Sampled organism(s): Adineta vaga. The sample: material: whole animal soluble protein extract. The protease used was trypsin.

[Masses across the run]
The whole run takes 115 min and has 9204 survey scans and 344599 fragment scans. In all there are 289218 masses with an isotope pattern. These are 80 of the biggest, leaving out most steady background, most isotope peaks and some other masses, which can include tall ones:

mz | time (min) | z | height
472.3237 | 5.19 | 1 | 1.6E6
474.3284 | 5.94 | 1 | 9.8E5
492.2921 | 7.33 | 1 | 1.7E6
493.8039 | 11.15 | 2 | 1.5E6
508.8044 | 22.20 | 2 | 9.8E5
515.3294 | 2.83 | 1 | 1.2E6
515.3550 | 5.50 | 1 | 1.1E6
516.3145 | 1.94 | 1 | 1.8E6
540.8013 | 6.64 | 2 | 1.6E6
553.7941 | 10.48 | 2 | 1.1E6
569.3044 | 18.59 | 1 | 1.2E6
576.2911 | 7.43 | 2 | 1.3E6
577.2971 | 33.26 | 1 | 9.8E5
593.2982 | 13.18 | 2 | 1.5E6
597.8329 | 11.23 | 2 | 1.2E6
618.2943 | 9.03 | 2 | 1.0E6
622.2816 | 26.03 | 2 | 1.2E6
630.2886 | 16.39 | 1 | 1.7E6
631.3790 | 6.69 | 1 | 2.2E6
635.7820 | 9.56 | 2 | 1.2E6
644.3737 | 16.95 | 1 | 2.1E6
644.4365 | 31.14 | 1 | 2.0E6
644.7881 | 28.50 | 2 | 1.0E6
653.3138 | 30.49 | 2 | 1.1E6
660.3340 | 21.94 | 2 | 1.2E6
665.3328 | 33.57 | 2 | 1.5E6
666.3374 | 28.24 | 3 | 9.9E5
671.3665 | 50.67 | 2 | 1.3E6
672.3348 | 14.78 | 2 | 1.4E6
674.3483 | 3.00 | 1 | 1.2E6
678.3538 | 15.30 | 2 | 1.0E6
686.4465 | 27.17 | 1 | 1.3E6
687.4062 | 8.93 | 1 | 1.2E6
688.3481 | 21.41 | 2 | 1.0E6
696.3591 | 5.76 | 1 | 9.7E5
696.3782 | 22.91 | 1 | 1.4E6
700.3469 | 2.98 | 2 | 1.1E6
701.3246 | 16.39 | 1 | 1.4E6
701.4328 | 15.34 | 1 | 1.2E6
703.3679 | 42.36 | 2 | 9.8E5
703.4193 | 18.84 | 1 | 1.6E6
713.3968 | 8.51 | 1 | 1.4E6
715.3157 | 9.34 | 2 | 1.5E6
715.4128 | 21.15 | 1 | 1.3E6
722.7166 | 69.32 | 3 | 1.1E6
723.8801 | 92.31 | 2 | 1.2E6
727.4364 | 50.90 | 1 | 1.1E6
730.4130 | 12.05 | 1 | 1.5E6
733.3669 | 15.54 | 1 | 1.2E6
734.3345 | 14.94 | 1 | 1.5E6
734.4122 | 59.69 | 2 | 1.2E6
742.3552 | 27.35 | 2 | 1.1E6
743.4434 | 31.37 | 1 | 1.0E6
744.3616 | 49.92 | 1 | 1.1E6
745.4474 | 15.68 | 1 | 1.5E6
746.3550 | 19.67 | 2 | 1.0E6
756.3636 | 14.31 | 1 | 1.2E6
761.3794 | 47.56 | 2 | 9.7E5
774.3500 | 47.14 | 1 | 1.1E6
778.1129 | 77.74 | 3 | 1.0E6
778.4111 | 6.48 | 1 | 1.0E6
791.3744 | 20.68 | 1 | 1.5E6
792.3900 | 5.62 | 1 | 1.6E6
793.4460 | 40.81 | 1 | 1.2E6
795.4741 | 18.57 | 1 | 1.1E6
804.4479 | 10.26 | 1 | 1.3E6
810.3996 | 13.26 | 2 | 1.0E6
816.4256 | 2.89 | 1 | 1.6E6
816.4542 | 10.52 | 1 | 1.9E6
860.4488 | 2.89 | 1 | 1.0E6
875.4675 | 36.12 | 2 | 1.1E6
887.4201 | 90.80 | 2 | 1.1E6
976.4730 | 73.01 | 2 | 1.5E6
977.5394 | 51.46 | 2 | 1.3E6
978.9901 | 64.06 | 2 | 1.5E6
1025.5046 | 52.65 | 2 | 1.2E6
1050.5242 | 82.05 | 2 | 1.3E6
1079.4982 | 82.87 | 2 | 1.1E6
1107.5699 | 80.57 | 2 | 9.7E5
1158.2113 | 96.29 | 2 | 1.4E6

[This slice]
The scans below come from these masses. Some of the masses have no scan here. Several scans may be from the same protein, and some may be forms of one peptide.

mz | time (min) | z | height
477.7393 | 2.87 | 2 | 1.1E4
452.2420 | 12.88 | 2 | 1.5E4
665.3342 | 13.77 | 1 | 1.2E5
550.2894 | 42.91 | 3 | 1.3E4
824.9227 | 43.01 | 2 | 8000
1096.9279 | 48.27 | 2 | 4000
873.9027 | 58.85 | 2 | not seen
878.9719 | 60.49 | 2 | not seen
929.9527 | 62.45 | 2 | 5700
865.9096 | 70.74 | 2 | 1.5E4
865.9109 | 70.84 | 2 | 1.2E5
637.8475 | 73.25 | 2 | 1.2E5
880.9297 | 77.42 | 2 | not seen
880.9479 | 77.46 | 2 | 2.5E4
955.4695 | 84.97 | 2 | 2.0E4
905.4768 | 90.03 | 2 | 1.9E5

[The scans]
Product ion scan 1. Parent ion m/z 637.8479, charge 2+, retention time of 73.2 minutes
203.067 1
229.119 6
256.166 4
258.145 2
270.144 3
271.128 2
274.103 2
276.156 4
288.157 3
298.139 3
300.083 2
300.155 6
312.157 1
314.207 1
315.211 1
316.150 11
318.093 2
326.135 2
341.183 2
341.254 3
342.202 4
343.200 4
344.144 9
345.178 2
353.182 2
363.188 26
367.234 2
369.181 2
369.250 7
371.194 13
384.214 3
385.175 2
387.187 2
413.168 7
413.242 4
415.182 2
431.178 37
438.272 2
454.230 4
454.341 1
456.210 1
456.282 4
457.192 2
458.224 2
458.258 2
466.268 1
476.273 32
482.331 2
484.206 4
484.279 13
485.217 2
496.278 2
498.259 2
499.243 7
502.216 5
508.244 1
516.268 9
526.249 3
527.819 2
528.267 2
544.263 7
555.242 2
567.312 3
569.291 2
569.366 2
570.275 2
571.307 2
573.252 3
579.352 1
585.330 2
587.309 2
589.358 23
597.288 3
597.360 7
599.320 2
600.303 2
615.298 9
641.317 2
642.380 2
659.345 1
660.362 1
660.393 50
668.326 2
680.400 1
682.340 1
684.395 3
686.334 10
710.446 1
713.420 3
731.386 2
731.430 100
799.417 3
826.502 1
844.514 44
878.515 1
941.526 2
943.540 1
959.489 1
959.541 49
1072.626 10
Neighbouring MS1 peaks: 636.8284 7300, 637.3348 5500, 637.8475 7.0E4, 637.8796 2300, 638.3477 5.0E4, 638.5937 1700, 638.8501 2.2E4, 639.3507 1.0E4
Proposed peptide: SDLDLAAIISEK (confident)
Source protein: a variant or close relative of ADF-H domain-containing protein (EDS130_LOCUS6350, A0A813UL62, Adineta ricciae)
Peak labels:
- 203.067: b2
- 229.119: internal-DL
- 256.166: internal-LAA
- 258.145: y2-H2O
- 276.156: y2
- 288.157: a3
- 298.139: b3-H2O
- 300.155: internal-DLA
- 314.207: internal-IIS
- 316.150: b3
- 342.202: internal-LDL
- 344.144: internal-DLD
- 345.178: y3-H2O
- 363.188: y3
- 369.250: internal-LAAI
- 371.194: internal-DLAA
- 413.168: b4-H2O
- 413.242: internal-LDLA
- 431.178: b4
- 458.258: y4-H2O
- 476.273: y4
- 516.268: a5
- 526.249: b5-H2O
- 544.263: b5
- 585.330: y11-H2O++
- 589.358: y5
- 597.288: b6-H2O
- 615.298: b6
- 642.380: y6-H2O
- 660.393: y6
- 668.326: b7-H2O
- 686.334: b7
- 713.420: y7-H2O
- 731.430: y7
- 799.417: b8
- 826.502: y8-H2O
- 844.514: y8
- 941.526: y9-H2O
- 959.541: y9
- 1072.626: y10

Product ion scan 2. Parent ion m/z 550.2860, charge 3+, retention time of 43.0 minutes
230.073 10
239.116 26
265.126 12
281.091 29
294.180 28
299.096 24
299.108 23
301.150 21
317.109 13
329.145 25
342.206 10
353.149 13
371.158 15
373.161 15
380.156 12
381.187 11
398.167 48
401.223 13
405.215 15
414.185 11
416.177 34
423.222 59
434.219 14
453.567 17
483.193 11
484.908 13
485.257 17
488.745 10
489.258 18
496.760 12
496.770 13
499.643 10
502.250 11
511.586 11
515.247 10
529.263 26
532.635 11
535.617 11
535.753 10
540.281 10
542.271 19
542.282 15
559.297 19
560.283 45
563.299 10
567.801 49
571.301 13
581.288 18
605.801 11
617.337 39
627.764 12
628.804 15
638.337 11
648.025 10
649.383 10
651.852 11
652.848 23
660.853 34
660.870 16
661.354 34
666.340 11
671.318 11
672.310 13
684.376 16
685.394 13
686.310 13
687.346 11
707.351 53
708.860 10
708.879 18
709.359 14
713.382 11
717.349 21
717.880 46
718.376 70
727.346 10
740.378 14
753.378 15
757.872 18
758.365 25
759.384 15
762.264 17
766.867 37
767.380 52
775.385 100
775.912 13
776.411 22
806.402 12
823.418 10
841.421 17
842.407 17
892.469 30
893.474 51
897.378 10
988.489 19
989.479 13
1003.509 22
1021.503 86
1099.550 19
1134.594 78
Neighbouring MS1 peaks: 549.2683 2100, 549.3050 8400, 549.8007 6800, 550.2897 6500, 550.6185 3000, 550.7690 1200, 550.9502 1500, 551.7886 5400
Proposed peptide: VDNSVIEK[Carbamidomethyl]FHEFK (likely)
Source protein: ADF-H domain-containing protein (EDS130_LOCUS6350, A0A813UL62, Adineta ricciae), if the peptide is right
Peak labels:
- 294.180: y2
- 299.096: internal-DNS-H2O
- 301.150: a3
- 317.109: internal-DNS
- 329.145: b3
- 398.167: b4-H2O
- 405.215: y3-H2O
- 416.177: b4
- 423.222: y3
- 502.250: y7-H2O++
- 515.247: b5
- 542.271: y4-H2O
- 560.283: y4
- 567.801: y8++
- 617.337: y9++
- 651.852: y10-H2O++
- 660.853: y10++
- 661.354: y10++ 13C
- 707.351: y5
- 708.860: y11-H2O++
- 709.359: y11-NH3++
- 717.880: y11++
- 718.376: y11++ 13C
- 766.867: y12-NH3++
- 775.385: y12++
- 892.469: y6
- 1003.509: y7-H2O
- 1021.503: y7
- 1134.594: y8

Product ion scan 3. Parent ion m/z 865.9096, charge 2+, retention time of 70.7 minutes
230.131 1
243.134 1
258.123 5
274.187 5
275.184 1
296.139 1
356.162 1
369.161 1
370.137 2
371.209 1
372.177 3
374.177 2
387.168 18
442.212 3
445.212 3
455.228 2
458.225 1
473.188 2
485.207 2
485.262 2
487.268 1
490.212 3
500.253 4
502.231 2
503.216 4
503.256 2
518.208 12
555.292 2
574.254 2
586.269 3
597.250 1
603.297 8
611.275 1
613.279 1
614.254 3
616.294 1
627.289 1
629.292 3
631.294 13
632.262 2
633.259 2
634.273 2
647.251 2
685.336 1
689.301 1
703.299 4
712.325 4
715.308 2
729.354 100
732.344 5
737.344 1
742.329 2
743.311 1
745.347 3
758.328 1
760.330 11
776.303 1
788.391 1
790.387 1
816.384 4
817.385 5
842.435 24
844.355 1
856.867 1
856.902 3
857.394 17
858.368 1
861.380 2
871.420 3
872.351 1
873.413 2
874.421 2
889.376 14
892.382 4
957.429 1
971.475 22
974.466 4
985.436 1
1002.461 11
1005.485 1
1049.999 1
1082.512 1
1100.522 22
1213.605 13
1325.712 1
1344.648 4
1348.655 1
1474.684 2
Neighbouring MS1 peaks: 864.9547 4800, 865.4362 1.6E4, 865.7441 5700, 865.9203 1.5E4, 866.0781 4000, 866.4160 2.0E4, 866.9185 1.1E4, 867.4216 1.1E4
Proposed peptide: WAEMLEELPENDVR (confident)
Source protein: a variant or close relative of ADF-H domain-containing protein (EDS130_LOCUS6350, A0A813UL62, Adineta ricciae)
Peak labels:
- 230.131: a2
- 243.134: internal-LE
- 258.123: b2
- 274.187: y2
- 356.162: internal-EML-H2O
- 369.161: b3-H2O
- 372.177: internal-LEE
- 374.177: internal-EML
- 387.168: b3
- 445.212: internal-AEML
- 485.262: internal-LEEL
- 490.212: a4
- 503.216: internal-EMLE
- 503.256: y4
- 518.208: b4
- 603.297: a5
- 613.279: b5-H2O
- 631.294: b5
- 712.325: y6-NH3
- 729.354: y6
- 737.344: y12++
- 742.329: b6-H2O
- 760.330: b6
- 842.435: y7
- 856.902: precursor-H2O++
- 857.394: precursor-NH3++
- 861.380: a7
- 889.376: b7
- 971.475: y8
- 974.466: a8
- 1002.461: b8
- 1082.512: y9-H2O
- 1100.522: y9
- 1213.605: y10
- 1344.648: y11

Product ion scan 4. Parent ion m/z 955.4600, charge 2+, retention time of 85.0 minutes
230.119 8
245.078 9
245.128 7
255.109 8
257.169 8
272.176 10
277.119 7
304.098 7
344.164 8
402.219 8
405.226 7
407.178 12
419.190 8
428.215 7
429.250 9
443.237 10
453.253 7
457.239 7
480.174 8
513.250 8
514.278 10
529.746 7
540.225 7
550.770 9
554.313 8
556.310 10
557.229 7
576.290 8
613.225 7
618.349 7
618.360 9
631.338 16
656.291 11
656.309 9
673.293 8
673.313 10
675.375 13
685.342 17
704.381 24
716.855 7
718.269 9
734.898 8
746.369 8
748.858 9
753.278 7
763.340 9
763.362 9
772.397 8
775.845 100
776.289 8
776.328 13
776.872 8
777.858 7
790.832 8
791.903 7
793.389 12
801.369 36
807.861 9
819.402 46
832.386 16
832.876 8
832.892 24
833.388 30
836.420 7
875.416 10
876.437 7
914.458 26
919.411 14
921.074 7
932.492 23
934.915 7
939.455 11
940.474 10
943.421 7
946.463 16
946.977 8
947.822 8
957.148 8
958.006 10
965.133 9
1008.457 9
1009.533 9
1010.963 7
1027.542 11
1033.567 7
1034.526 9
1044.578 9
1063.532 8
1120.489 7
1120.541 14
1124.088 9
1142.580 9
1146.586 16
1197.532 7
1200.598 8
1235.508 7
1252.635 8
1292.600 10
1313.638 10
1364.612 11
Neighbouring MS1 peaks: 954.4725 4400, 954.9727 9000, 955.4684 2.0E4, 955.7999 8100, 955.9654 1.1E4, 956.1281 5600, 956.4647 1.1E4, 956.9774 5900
Proposed peptide: VFLPFADNMEDVDEIR (probable)
Source protein: Tr-type G domain-containing protein (EDS130_LOCUS2013, A0A814IXH0, Adineta ricciae)
Peak labels:
- 631.338: y5
- 675.375: b6
- 746.369: y6
- 772.397: b7-H2O
- 775.845: y13++
- 832.386: y14++
- 832.892: y14++ 13C
- 833.388: y14++ 13C2
- 875.416: y7
- 946.463: precursor-H2O++
- 1120.489: y9
- 1235.508: y10

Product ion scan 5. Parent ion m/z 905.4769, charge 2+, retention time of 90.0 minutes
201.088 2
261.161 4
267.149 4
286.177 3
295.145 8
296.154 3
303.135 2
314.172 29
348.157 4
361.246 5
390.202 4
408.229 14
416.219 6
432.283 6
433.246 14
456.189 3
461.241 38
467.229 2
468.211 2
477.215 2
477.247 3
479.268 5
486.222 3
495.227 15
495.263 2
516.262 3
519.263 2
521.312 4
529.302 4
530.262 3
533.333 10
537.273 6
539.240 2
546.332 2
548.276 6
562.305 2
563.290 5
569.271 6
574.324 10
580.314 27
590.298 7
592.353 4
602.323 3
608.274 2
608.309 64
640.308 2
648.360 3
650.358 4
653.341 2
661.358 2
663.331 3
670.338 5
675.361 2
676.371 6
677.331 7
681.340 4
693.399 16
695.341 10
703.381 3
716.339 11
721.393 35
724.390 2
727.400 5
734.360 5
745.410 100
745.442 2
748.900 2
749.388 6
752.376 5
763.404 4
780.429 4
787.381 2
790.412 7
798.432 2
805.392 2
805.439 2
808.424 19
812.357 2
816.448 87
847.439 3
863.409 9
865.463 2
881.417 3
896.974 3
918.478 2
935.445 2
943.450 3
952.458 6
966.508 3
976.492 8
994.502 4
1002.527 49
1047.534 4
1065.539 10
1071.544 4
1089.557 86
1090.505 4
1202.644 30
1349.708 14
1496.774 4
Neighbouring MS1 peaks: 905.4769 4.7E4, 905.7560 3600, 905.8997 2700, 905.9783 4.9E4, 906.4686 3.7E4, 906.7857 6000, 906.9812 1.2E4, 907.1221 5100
Proposed peptide: AEIFYIAWAPDTATIK (likely) or AEIYFIAWAPDTATIK (unlikely)
Two adjacent residues could be the other way round.
Peak labels under the best match:
- 201.088: b2
- 261.161: internal-IF
- 286.177: a3
- 314.172: b3
- 361.246: y3
- 390.202: internal-EIF
- 432.283: y4
- 433.246: a4
- 461.241: b4
- 486.222: internal-PDTAT
- 495.263: internal-FYIA
- 533.333: y5
- 648.360: y6
- 675.361: y12++
- 727.400: y7-H2O
- 745.410: y7
- 748.900: y13++
- 780.429: a7
- 790.412: b7-H2O
- 798.432: y8-H2O
- 805.439: y14++
- 808.424: b7
- 816.448: y8
- 896.974: precursor-NH3++
- 966.508: a8
- 976.492: b8-H2O
- 994.502: b8
- 1002.527: y9
- 1047.534: b9-H2O
- 1065.539: b9
- 1349.708: y12
- 1496.774: y13

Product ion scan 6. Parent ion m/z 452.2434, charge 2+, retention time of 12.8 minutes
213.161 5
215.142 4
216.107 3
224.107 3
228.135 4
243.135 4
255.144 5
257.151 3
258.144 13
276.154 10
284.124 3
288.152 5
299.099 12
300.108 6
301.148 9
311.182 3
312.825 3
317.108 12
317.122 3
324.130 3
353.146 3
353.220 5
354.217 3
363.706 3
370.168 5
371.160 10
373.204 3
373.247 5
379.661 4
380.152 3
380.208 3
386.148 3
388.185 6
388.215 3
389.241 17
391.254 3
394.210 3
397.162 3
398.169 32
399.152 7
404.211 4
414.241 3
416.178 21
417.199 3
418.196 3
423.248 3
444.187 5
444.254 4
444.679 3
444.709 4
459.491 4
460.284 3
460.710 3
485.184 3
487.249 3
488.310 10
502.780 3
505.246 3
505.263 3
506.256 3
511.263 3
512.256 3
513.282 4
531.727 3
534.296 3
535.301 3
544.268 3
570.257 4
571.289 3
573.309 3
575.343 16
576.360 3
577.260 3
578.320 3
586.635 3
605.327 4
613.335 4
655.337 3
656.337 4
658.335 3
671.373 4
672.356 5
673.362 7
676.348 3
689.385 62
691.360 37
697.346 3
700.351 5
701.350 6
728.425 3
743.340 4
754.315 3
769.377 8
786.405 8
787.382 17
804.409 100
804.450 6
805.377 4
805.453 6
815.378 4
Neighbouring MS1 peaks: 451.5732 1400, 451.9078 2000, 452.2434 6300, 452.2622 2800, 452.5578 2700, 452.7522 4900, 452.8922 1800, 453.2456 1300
Proposed peptide: VDNSVIEK (confident)
Source protein: ADF-H domain-containing protein (EDS130_LOCUS6350, A0A813UL62, Adineta ricciae)
Peak labels:
- 213.161: internal-VI
- 215.142: internal-IE-CO
- 243.135: internal-IE
- 258.144: y2-H2O
- 276.154: y2
- 299.099: internal-DNS-H2O
- 301.148: a3
- 317.108: internal-DNS
- 388.185: a4
- 389.241: y3
- 398.169: b4-H2O
- 399.152: b4-NH3
- 416.178: b4
- 488.310: y4
- 575.343: y5
- 671.373: y6-H2O
- 672.356: y6-NH3
- 689.385: y6
- 786.405: y7-H2O
- 787.382: y7-NH3
- 804.409: y7

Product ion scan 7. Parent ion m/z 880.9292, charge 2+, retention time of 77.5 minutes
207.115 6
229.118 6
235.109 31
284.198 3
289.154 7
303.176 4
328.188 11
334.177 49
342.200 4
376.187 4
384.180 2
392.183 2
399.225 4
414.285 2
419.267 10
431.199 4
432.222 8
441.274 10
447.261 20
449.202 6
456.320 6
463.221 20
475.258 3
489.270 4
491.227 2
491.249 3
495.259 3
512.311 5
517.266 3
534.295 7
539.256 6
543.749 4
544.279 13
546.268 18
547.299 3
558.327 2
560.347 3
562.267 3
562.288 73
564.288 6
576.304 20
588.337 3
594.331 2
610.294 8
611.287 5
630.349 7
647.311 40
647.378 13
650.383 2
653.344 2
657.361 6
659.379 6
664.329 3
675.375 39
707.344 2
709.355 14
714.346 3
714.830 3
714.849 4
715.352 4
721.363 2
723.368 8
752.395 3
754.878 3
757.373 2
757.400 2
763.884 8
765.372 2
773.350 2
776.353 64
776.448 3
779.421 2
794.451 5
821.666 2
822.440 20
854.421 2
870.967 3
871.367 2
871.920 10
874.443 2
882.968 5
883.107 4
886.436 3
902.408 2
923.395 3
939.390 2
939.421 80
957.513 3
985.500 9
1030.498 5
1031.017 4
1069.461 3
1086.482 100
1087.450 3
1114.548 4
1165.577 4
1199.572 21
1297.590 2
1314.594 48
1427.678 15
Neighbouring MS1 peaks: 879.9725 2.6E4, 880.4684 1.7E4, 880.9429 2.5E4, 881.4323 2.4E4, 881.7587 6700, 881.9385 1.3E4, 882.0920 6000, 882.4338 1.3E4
Proposed peptide: none found

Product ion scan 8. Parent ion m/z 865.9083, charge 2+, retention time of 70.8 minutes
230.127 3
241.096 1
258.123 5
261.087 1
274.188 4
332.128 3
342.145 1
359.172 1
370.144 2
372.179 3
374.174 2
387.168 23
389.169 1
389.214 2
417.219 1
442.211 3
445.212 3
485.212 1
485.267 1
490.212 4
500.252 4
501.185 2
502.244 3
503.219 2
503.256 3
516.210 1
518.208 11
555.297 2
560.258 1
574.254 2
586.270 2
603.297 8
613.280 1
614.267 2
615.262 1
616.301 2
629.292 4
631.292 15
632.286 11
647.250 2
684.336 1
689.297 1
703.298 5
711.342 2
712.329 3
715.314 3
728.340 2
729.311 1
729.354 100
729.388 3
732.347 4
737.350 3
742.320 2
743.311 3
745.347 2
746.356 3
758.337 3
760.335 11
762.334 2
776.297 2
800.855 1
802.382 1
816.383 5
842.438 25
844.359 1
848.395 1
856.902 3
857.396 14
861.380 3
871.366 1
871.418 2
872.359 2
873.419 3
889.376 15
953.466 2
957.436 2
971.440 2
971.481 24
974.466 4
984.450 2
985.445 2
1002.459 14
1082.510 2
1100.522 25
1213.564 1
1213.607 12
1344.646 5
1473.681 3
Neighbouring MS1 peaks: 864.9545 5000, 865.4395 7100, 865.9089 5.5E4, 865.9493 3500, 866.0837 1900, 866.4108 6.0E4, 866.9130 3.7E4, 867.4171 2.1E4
The same precursor as scan 3 and at about the same time. Recurring here: scan 3's y4, y6, y7, y8, y9, y10, y11 and y12++.
Proposed peptide: WAEMLEELPENDVR (confident)
Source protein: a variant or close relative of ADF-H domain-containing protein (EDS130_LOCUS6350, A0A813UL62, Adineta ricciae)
Peak labels:
- 230.127: a2
- 258.123: b2
- 274.188: y2
- 332.128: internal-AEM
- 359.172: a3
- 372.179: internal-LEE
- 374.174: internal-EML
- 387.168: b3
- 389.214: y3
- 445.212: internal-AEML
- 490.212: a4
- 503.219: internal-EMLE
- 503.256: y4
- 518.208: b4
- 603.297: a5
- 613.280: b5-H2O
- 631.292: b5
- 711.342: y6-H2O
- 712.329: y6-NH3
- 728.340: y12-H2O++
- 729.354: y6
- 737.350: y12++
- 742.320: b6-H2O
- 760.335: b6
- 842.438: y7
- 856.902: precursor-H2O++
- 857.396: precursor-NH3++
- 861.380: a7
- 871.366: b7-H2O
- 889.376: b7
- 953.466: y8-H2O
- 971.481: y8
- 974.466: a8
- 984.450: b8-H2O
- 1002.459: b8
- 1082.510: y9-H2O
- 1100.522: y9
- 1213.607: y10
- 1344.646: y11
- 1473.681: y12

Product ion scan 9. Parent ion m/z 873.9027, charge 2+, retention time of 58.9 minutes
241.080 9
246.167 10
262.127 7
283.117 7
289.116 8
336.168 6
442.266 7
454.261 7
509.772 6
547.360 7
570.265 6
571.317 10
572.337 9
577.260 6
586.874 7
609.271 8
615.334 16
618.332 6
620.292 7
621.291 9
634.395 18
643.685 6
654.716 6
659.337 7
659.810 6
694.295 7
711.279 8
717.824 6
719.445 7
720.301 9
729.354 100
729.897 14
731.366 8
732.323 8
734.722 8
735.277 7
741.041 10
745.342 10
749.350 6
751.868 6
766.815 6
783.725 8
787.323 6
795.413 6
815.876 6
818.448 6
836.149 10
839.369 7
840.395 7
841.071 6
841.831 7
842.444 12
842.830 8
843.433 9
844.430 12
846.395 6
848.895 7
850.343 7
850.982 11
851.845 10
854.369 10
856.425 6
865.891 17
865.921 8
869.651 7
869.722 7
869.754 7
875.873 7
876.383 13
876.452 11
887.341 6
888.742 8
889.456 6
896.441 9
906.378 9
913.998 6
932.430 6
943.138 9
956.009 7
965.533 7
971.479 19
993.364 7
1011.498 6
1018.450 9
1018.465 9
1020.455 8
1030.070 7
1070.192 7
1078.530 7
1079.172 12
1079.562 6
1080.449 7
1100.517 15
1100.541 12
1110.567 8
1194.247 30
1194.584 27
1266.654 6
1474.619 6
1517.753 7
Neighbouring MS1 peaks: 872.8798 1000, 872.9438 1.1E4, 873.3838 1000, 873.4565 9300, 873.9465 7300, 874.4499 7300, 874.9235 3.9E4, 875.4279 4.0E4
Relative to scan 3, the neutral mass is about 15.99 Da heavier. Recurring here: scan 3's y6, y7, y8 and y9. Moved by the same mass, divided by the ion's charge: that scan's b8 to 1018.450, y12++ to 745.342.
Proposed peptide: WAEM[Oxidation]LEELPENDVR (probable)
Source protein: a variant or close relative of ADF-H domain-containing protein (EDS130_LOCUS6350, A0A813UL62, Adineta ricciae)
Peak labels:
- 729.354: y6
- 745.342: y12++
- 842.444: y7
- 971.479: y8
- 1018.450: b8
- 1100.517: y9

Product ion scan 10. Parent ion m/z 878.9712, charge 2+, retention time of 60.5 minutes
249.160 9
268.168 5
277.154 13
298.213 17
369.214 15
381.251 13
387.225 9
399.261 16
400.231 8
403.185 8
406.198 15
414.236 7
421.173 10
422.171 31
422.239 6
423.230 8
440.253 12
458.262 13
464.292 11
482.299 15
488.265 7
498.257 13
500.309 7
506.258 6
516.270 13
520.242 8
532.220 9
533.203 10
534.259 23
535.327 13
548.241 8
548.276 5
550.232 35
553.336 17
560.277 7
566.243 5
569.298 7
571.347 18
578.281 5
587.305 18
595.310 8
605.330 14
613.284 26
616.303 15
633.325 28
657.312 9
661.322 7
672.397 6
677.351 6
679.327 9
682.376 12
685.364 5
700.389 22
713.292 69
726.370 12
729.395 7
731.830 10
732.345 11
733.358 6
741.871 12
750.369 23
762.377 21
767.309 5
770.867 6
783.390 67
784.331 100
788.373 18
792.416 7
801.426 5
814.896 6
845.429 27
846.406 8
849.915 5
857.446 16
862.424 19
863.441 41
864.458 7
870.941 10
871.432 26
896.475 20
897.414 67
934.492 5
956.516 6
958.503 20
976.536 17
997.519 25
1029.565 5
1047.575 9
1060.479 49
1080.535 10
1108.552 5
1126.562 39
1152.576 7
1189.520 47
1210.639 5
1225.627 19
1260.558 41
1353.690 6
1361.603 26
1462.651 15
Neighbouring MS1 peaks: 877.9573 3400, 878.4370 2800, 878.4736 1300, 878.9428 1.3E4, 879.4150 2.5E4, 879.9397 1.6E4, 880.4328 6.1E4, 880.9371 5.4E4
Proposed peptide: LQVFQNAVQITDPQR (probable)
Source protein: Tr-type G domain-containing protein (EDS130_LOCUS2013, A0A814IXH0, Adineta ricciae)
Peak labels:
- 400.231: y3
- 616.303: y5
- 729.395: y6
- 801.426: b7
- 857.446: y7
- 956.516: y8

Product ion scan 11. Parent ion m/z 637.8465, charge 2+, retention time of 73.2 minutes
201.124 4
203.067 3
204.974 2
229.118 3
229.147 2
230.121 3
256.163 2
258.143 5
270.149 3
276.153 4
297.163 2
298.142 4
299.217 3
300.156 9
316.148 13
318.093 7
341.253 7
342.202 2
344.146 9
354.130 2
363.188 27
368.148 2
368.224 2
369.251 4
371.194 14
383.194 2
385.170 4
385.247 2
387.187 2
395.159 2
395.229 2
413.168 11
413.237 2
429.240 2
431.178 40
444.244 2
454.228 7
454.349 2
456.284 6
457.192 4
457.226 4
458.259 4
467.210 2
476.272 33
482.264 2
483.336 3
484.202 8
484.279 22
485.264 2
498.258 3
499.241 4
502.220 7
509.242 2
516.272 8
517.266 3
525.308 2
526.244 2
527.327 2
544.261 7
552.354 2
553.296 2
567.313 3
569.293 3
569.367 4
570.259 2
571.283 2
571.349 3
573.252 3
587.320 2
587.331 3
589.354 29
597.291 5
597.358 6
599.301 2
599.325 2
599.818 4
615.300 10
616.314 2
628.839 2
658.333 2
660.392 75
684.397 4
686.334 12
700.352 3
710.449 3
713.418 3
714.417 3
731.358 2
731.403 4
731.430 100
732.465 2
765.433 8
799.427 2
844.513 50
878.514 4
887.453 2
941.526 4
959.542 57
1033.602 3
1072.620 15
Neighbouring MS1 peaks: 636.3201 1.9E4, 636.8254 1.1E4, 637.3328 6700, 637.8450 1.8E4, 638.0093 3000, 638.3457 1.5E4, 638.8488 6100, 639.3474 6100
The same precursor as scan 1 and at about the same time. The peaks in common include that scan's y3, y4, y5, y6, y7, y8, y9 and y10.
Proposed peptide: SDLDLAAIISEK (confident)
Source protein: a variant or close relative of ADF-H domain-containing protein (EDS130_LOCUS6350, A0A813UL62, Adineta ricciae)
Peak labels:
- 201.124: internal-IS
- 203.067: b2
- 229.118: internal-DL
- 256.163: internal-LAA
- 258.143: y2-H2O
- 276.153: y2
- 298.142: b3-H2O
- 300.156: internal-DLA
- 316.148: b3
- 342.202: internal-LDL
- 344.146: internal-DLD
- 363.188: y3
- 369.251: internal-LAAI
- 371.194: internal-DLAA
- 385.247: internal-AIIS
- 413.168: b4-H2O
- 413.237: internal-LDLA
- 431.178: b4
- 457.226: internal-DLDL
- 458.259: y4-H2O
- 476.272: y4
- 526.244: b5-H2O
- 544.261: b5
- 571.349: y5-H2O
- 589.354: y5
- 597.291: b6-H2O
- 615.300: b6
- 628.839: precursor-H2O++
- 660.392: y6
- 686.334: b7
- 713.418: y7-H2O
- 731.430: y7
- 799.427: b8
- 844.513: y8
- 941.526: y9-H2O
- 959.542: y9
- 1072.620: y10

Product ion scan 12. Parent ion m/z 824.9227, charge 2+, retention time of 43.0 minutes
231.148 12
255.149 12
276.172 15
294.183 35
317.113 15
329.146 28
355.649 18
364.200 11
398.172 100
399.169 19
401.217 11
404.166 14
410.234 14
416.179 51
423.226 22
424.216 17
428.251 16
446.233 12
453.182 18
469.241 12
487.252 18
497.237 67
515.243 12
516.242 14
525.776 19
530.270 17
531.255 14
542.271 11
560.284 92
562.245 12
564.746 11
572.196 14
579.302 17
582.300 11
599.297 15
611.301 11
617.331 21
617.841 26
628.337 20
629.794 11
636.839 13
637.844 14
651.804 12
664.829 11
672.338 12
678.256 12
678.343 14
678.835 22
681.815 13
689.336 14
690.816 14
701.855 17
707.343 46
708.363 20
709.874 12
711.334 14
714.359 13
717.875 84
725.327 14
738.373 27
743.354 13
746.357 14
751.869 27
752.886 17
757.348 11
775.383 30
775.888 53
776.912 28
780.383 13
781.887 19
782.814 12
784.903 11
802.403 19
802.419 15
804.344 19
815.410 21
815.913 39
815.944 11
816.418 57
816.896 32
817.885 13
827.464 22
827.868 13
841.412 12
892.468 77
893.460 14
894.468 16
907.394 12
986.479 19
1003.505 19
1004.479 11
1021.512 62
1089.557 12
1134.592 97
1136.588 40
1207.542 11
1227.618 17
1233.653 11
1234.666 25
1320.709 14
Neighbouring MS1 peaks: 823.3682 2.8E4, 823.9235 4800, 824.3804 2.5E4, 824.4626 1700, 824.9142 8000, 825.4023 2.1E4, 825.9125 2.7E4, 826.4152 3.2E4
Relative to scan 6, this peptide measures about 745.36 Da heavier. Recurring here: that scan's b4. Moved by the same mass: that scan's y2 to 1021.512 (y7 here), y3 to 1134.592 (y8 here), y4 to 1233.653 (y9 here), y5 to 1320.709 (y10 here).
Proposed peptide: VDNSVIEK[Carbamidomethyl]FHEFK (likely)
Source protein: ADF-H domain-containing protein (EDS130_LOCUS6350, A0A813UL62, Adineta ricciae), if the peptide is right
Peak labels:
- 276.172: y2-H2O
- 294.183: y2
- 329.146: b3
- 398.172: b4-H2O
- 416.179: b4
- 423.226: y3
- 428.251: internal-IEK[Carbamidomethyl]
- 487.252: a5
- 497.237: b5-H2O
- 515.243: b5
- 542.271: y4-H2O
- 560.284: y4
- 599.297: internal-EK[Carbamidomethyl]FH
- 611.301: b6-NH3
- 617.331: y9++
- 628.337: b6
- 678.343: b11++
- 689.336: y5-H2O
- 707.343: y5
- 717.875: y11++
- 743.354: b12-NH3++
- 751.869: b12++
- 775.383: y12++
- 775.888: y12++ 13C
- 815.913: precursor-H2O++
- 816.418: precursor-NH3++
- 892.468: y6
- 1003.505: y7-H2O
- 1004.479: y7-NH3
- 1021.512: y7
- 1089.557: b9
- 1134.592: y8
- 1233.653: y9
- 1320.709: y10

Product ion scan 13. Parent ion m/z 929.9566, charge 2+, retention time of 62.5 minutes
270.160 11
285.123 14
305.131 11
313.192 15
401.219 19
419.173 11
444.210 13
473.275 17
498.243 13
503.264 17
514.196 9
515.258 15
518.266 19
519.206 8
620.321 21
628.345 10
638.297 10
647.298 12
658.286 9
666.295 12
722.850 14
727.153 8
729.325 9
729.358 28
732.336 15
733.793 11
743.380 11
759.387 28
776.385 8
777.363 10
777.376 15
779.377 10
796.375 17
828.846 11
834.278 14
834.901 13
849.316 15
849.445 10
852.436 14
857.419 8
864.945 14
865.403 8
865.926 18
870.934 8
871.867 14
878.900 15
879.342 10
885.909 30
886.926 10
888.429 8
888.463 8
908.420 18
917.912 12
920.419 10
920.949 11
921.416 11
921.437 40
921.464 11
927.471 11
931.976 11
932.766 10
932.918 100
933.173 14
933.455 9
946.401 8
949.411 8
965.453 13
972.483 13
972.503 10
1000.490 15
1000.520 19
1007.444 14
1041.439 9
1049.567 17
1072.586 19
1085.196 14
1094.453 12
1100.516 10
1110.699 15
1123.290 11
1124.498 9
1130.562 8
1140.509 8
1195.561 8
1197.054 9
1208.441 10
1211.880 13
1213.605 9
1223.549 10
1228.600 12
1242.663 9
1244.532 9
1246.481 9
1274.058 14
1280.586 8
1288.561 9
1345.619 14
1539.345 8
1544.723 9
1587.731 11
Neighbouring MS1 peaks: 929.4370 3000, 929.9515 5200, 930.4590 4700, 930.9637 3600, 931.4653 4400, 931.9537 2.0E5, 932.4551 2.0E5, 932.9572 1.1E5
Relative to scan 3, the neutral mass is about 128.09 Da heavier. Recurring here: scan 3's y4, y6, y9 and y10. Shifted by that mass: scan 3's b3 to 515.258 (b4 here), b5 to 759.387 (b6 here), b6 to 888.429 (b7 here), b8 to 1130.562 (b9 here).
Proposed peptide: KWAEMLEELPENDVR (probable)
Source protein: a variant or close relative of ADF-H domain-containing protein (EDS130_LOCUS6350, A0A813UL62, Adineta ricciae)
Peak labels:
- 498.243: b4-NH3
- 503.264: y4
- 515.258: b4
- 729.358: y6
- 759.387: b6
- 888.429: b7
- 920.949: precursor-H2O++
- 921.437: precursor-NH3++
- 1100.516: y9
- 1130.562: b9
- 1213.605: y10
- 1544.723: y13

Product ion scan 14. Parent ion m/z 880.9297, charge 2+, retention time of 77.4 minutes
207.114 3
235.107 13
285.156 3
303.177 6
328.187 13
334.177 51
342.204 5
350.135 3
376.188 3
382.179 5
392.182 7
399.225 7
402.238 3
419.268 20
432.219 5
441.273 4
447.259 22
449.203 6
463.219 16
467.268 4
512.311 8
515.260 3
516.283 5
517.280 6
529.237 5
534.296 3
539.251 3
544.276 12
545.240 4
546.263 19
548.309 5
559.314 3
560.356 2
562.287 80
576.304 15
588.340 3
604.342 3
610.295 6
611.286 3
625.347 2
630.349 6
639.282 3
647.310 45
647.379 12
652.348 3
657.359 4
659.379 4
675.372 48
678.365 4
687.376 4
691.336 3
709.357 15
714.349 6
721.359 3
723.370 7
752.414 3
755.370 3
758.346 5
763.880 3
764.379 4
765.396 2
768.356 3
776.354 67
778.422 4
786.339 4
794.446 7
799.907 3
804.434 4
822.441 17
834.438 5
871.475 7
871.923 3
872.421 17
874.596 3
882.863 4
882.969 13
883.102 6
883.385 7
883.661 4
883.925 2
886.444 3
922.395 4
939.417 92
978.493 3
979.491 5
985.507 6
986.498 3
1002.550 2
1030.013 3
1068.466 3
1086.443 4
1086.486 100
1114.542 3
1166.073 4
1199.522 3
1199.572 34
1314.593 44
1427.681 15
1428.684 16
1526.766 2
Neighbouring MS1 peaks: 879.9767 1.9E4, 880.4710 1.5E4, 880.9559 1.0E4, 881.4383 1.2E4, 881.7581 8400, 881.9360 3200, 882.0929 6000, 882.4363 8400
Proposed peptide: no reliable match

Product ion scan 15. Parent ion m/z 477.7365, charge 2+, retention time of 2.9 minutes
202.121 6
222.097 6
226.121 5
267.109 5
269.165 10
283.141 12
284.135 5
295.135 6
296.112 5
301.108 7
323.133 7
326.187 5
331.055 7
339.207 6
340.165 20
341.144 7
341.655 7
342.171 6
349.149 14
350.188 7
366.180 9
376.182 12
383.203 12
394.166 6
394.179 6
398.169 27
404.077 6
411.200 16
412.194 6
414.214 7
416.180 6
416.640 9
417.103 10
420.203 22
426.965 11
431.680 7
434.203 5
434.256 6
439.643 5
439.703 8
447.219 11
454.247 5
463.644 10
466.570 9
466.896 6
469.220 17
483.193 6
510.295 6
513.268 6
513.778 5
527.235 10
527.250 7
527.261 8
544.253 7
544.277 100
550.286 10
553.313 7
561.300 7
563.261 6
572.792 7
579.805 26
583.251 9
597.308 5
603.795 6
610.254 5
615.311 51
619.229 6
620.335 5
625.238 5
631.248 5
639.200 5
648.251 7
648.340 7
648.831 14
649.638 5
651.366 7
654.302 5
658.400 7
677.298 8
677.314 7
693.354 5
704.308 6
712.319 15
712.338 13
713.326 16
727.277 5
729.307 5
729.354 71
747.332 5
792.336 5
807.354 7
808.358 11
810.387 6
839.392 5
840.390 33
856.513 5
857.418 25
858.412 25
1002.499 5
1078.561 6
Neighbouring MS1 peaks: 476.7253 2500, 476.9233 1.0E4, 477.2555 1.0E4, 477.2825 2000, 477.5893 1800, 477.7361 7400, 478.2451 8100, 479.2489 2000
Proposed peptide: PQNAPANDK (confident)
Source protein: a variant or close relative of ADF-H domain-containing protein (EDS130_LOCUS6350, A0A813UL62, Adineta ricciae)
Peak labels:
- 226.121: b2
- 283.141: internal-NAP
- 323.133: b3-NH3
- 340.165: b3
- 376.182: y3
- 383.203: a4
- 394.166: b4-NH3
- 398.169: internal-PAND
- 411.200: b4
- 420.203: y8-H2O++
- 447.219: y4
- 469.220: precursor-NH3++
- 527.250: y5-NH3
- 544.277: y5
- 597.308: y6-H2O
- 615.311: y6
- 712.319: y7-NH3
- 729.354: y7
- 808.358: b8
- 839.392: y8-H2O
- 840.390: y8-NH3
- 857.418: y8

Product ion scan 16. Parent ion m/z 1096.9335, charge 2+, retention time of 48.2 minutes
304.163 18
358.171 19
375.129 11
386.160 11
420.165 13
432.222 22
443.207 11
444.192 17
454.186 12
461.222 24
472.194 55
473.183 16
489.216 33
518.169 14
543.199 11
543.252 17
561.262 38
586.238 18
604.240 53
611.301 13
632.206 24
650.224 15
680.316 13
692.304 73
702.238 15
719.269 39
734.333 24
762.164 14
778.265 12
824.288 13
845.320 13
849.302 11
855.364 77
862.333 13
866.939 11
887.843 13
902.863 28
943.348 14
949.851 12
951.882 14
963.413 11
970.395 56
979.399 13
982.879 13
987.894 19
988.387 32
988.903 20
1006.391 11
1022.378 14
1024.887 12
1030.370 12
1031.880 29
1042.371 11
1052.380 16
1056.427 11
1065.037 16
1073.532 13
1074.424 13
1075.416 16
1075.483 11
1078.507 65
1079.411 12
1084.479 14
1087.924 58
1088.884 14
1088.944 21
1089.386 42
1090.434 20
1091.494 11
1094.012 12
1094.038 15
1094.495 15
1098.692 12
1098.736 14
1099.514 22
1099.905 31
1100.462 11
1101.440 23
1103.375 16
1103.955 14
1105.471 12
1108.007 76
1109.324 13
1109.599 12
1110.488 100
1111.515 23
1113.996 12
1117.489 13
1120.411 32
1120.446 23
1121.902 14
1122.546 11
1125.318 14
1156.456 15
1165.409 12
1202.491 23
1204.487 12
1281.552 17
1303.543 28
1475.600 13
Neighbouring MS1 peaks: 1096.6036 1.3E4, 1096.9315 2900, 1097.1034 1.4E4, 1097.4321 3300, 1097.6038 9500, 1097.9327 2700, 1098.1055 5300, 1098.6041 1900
Proposed peptide: SMGNVDDGNTTMDYMEQER (confident)
Source protein: Tr-type G domain-containing protein (EDS130_LOCUS2013, A0A814IXH0, Adineta ricciae)
Peak labels:
- 304.163: y2
- 432.222: y3
- 461.222: a5
- 472.194: b5-NH3
- 489.216: b5
- 543.252: y4-H2O
- 561.262: y4
- 586.238: b6-H2O
- 604.240: b6
- 692.304: y5
- 702.238: b7-NH3
- 719.269: b7
- 855.364: y6
- 970.395: y7
- 979.399: y17-NH3++
- 987.894: y17++
- 1074.424: b11-H2O
- 1075.416: b11-NH3
- 1087.924: precursor-H2O++
- 1101.440: y8
- 1202.491: y9
- 1303.543: y10

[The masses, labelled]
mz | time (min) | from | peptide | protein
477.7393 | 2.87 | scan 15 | PQNAPANDK | a variant or close relative of ADF-H domain-containing protein (A0A813UL62)
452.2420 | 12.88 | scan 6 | VDNSVIEK | ADF-H domain-containing protein (A0A813UL62)
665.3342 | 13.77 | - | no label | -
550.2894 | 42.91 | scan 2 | VDNSVIEK[Carbamidomethyl]FHEFK (uncertain) | ADF-H domain-containing protein (A0A813UL62), if the peptide is right
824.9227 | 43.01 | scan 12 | VDNSVIEK[Carbamidomethyl]FHEFK (uncertain) | ADF-H domain-containing protein (A0A813UL62), if the peptide is right
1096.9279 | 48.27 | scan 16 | SMGNVDDGNTTMDYMEQER | Tr-type G domain-containing protein (A0A814IXH0)
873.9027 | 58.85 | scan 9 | WAEM[Oxidation]LEELPENDVR | a variant or close relative of ADF-H domain-containing protein (A0A813UL62)
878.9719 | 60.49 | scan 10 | LQVFQNAVQITDPQR | Tr-type G domain-containing protein (A0A814IXH0)
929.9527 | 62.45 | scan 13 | KWAEMLEELPENDVR | a variant or close relative of ADF-H domain-containing protein (A0A813UL62)
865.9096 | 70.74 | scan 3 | WAEMLEELPENDVR | a variant or close relative of ADF-H domain-containing protein (A0A813UL62)
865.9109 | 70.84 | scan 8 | WAEMLEELPENDVR | a variant or close relative of ADF-H domain-containing protein (A0A813UL62)
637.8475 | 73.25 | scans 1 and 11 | SDLDLAAIISEK | a variant or close relative of ADF-H domain-containing protein (A0A813UL62)
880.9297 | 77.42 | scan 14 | no label | -
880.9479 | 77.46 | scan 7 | no label | -
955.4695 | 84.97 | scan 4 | VFLPFADNMEDVDEIR | Tr-type G domain-containing protein (A0A814IXH0)
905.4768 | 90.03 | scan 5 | AEIFYIAWAPDTATIK (uncertain) | -

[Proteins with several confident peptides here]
- Scans 1, 3, 6, 8, 9, 11, 13 and 15: 5 peptides of ADF-H domain-containing protein (EDS130_LOCUS6350, A0A813UL62, Adineta ricciae) or of its close relatives. Scans 2 and 12 may belong here too.
- Scans 4, 10 and 16: 3 peptides of Tr-type G domain-containing protein (EDS130_LOCUS2013, A0A814IXH0, Adineta ricciae). These scans cover residues 24-38, 68-86 and 362-377 of its 717 residues.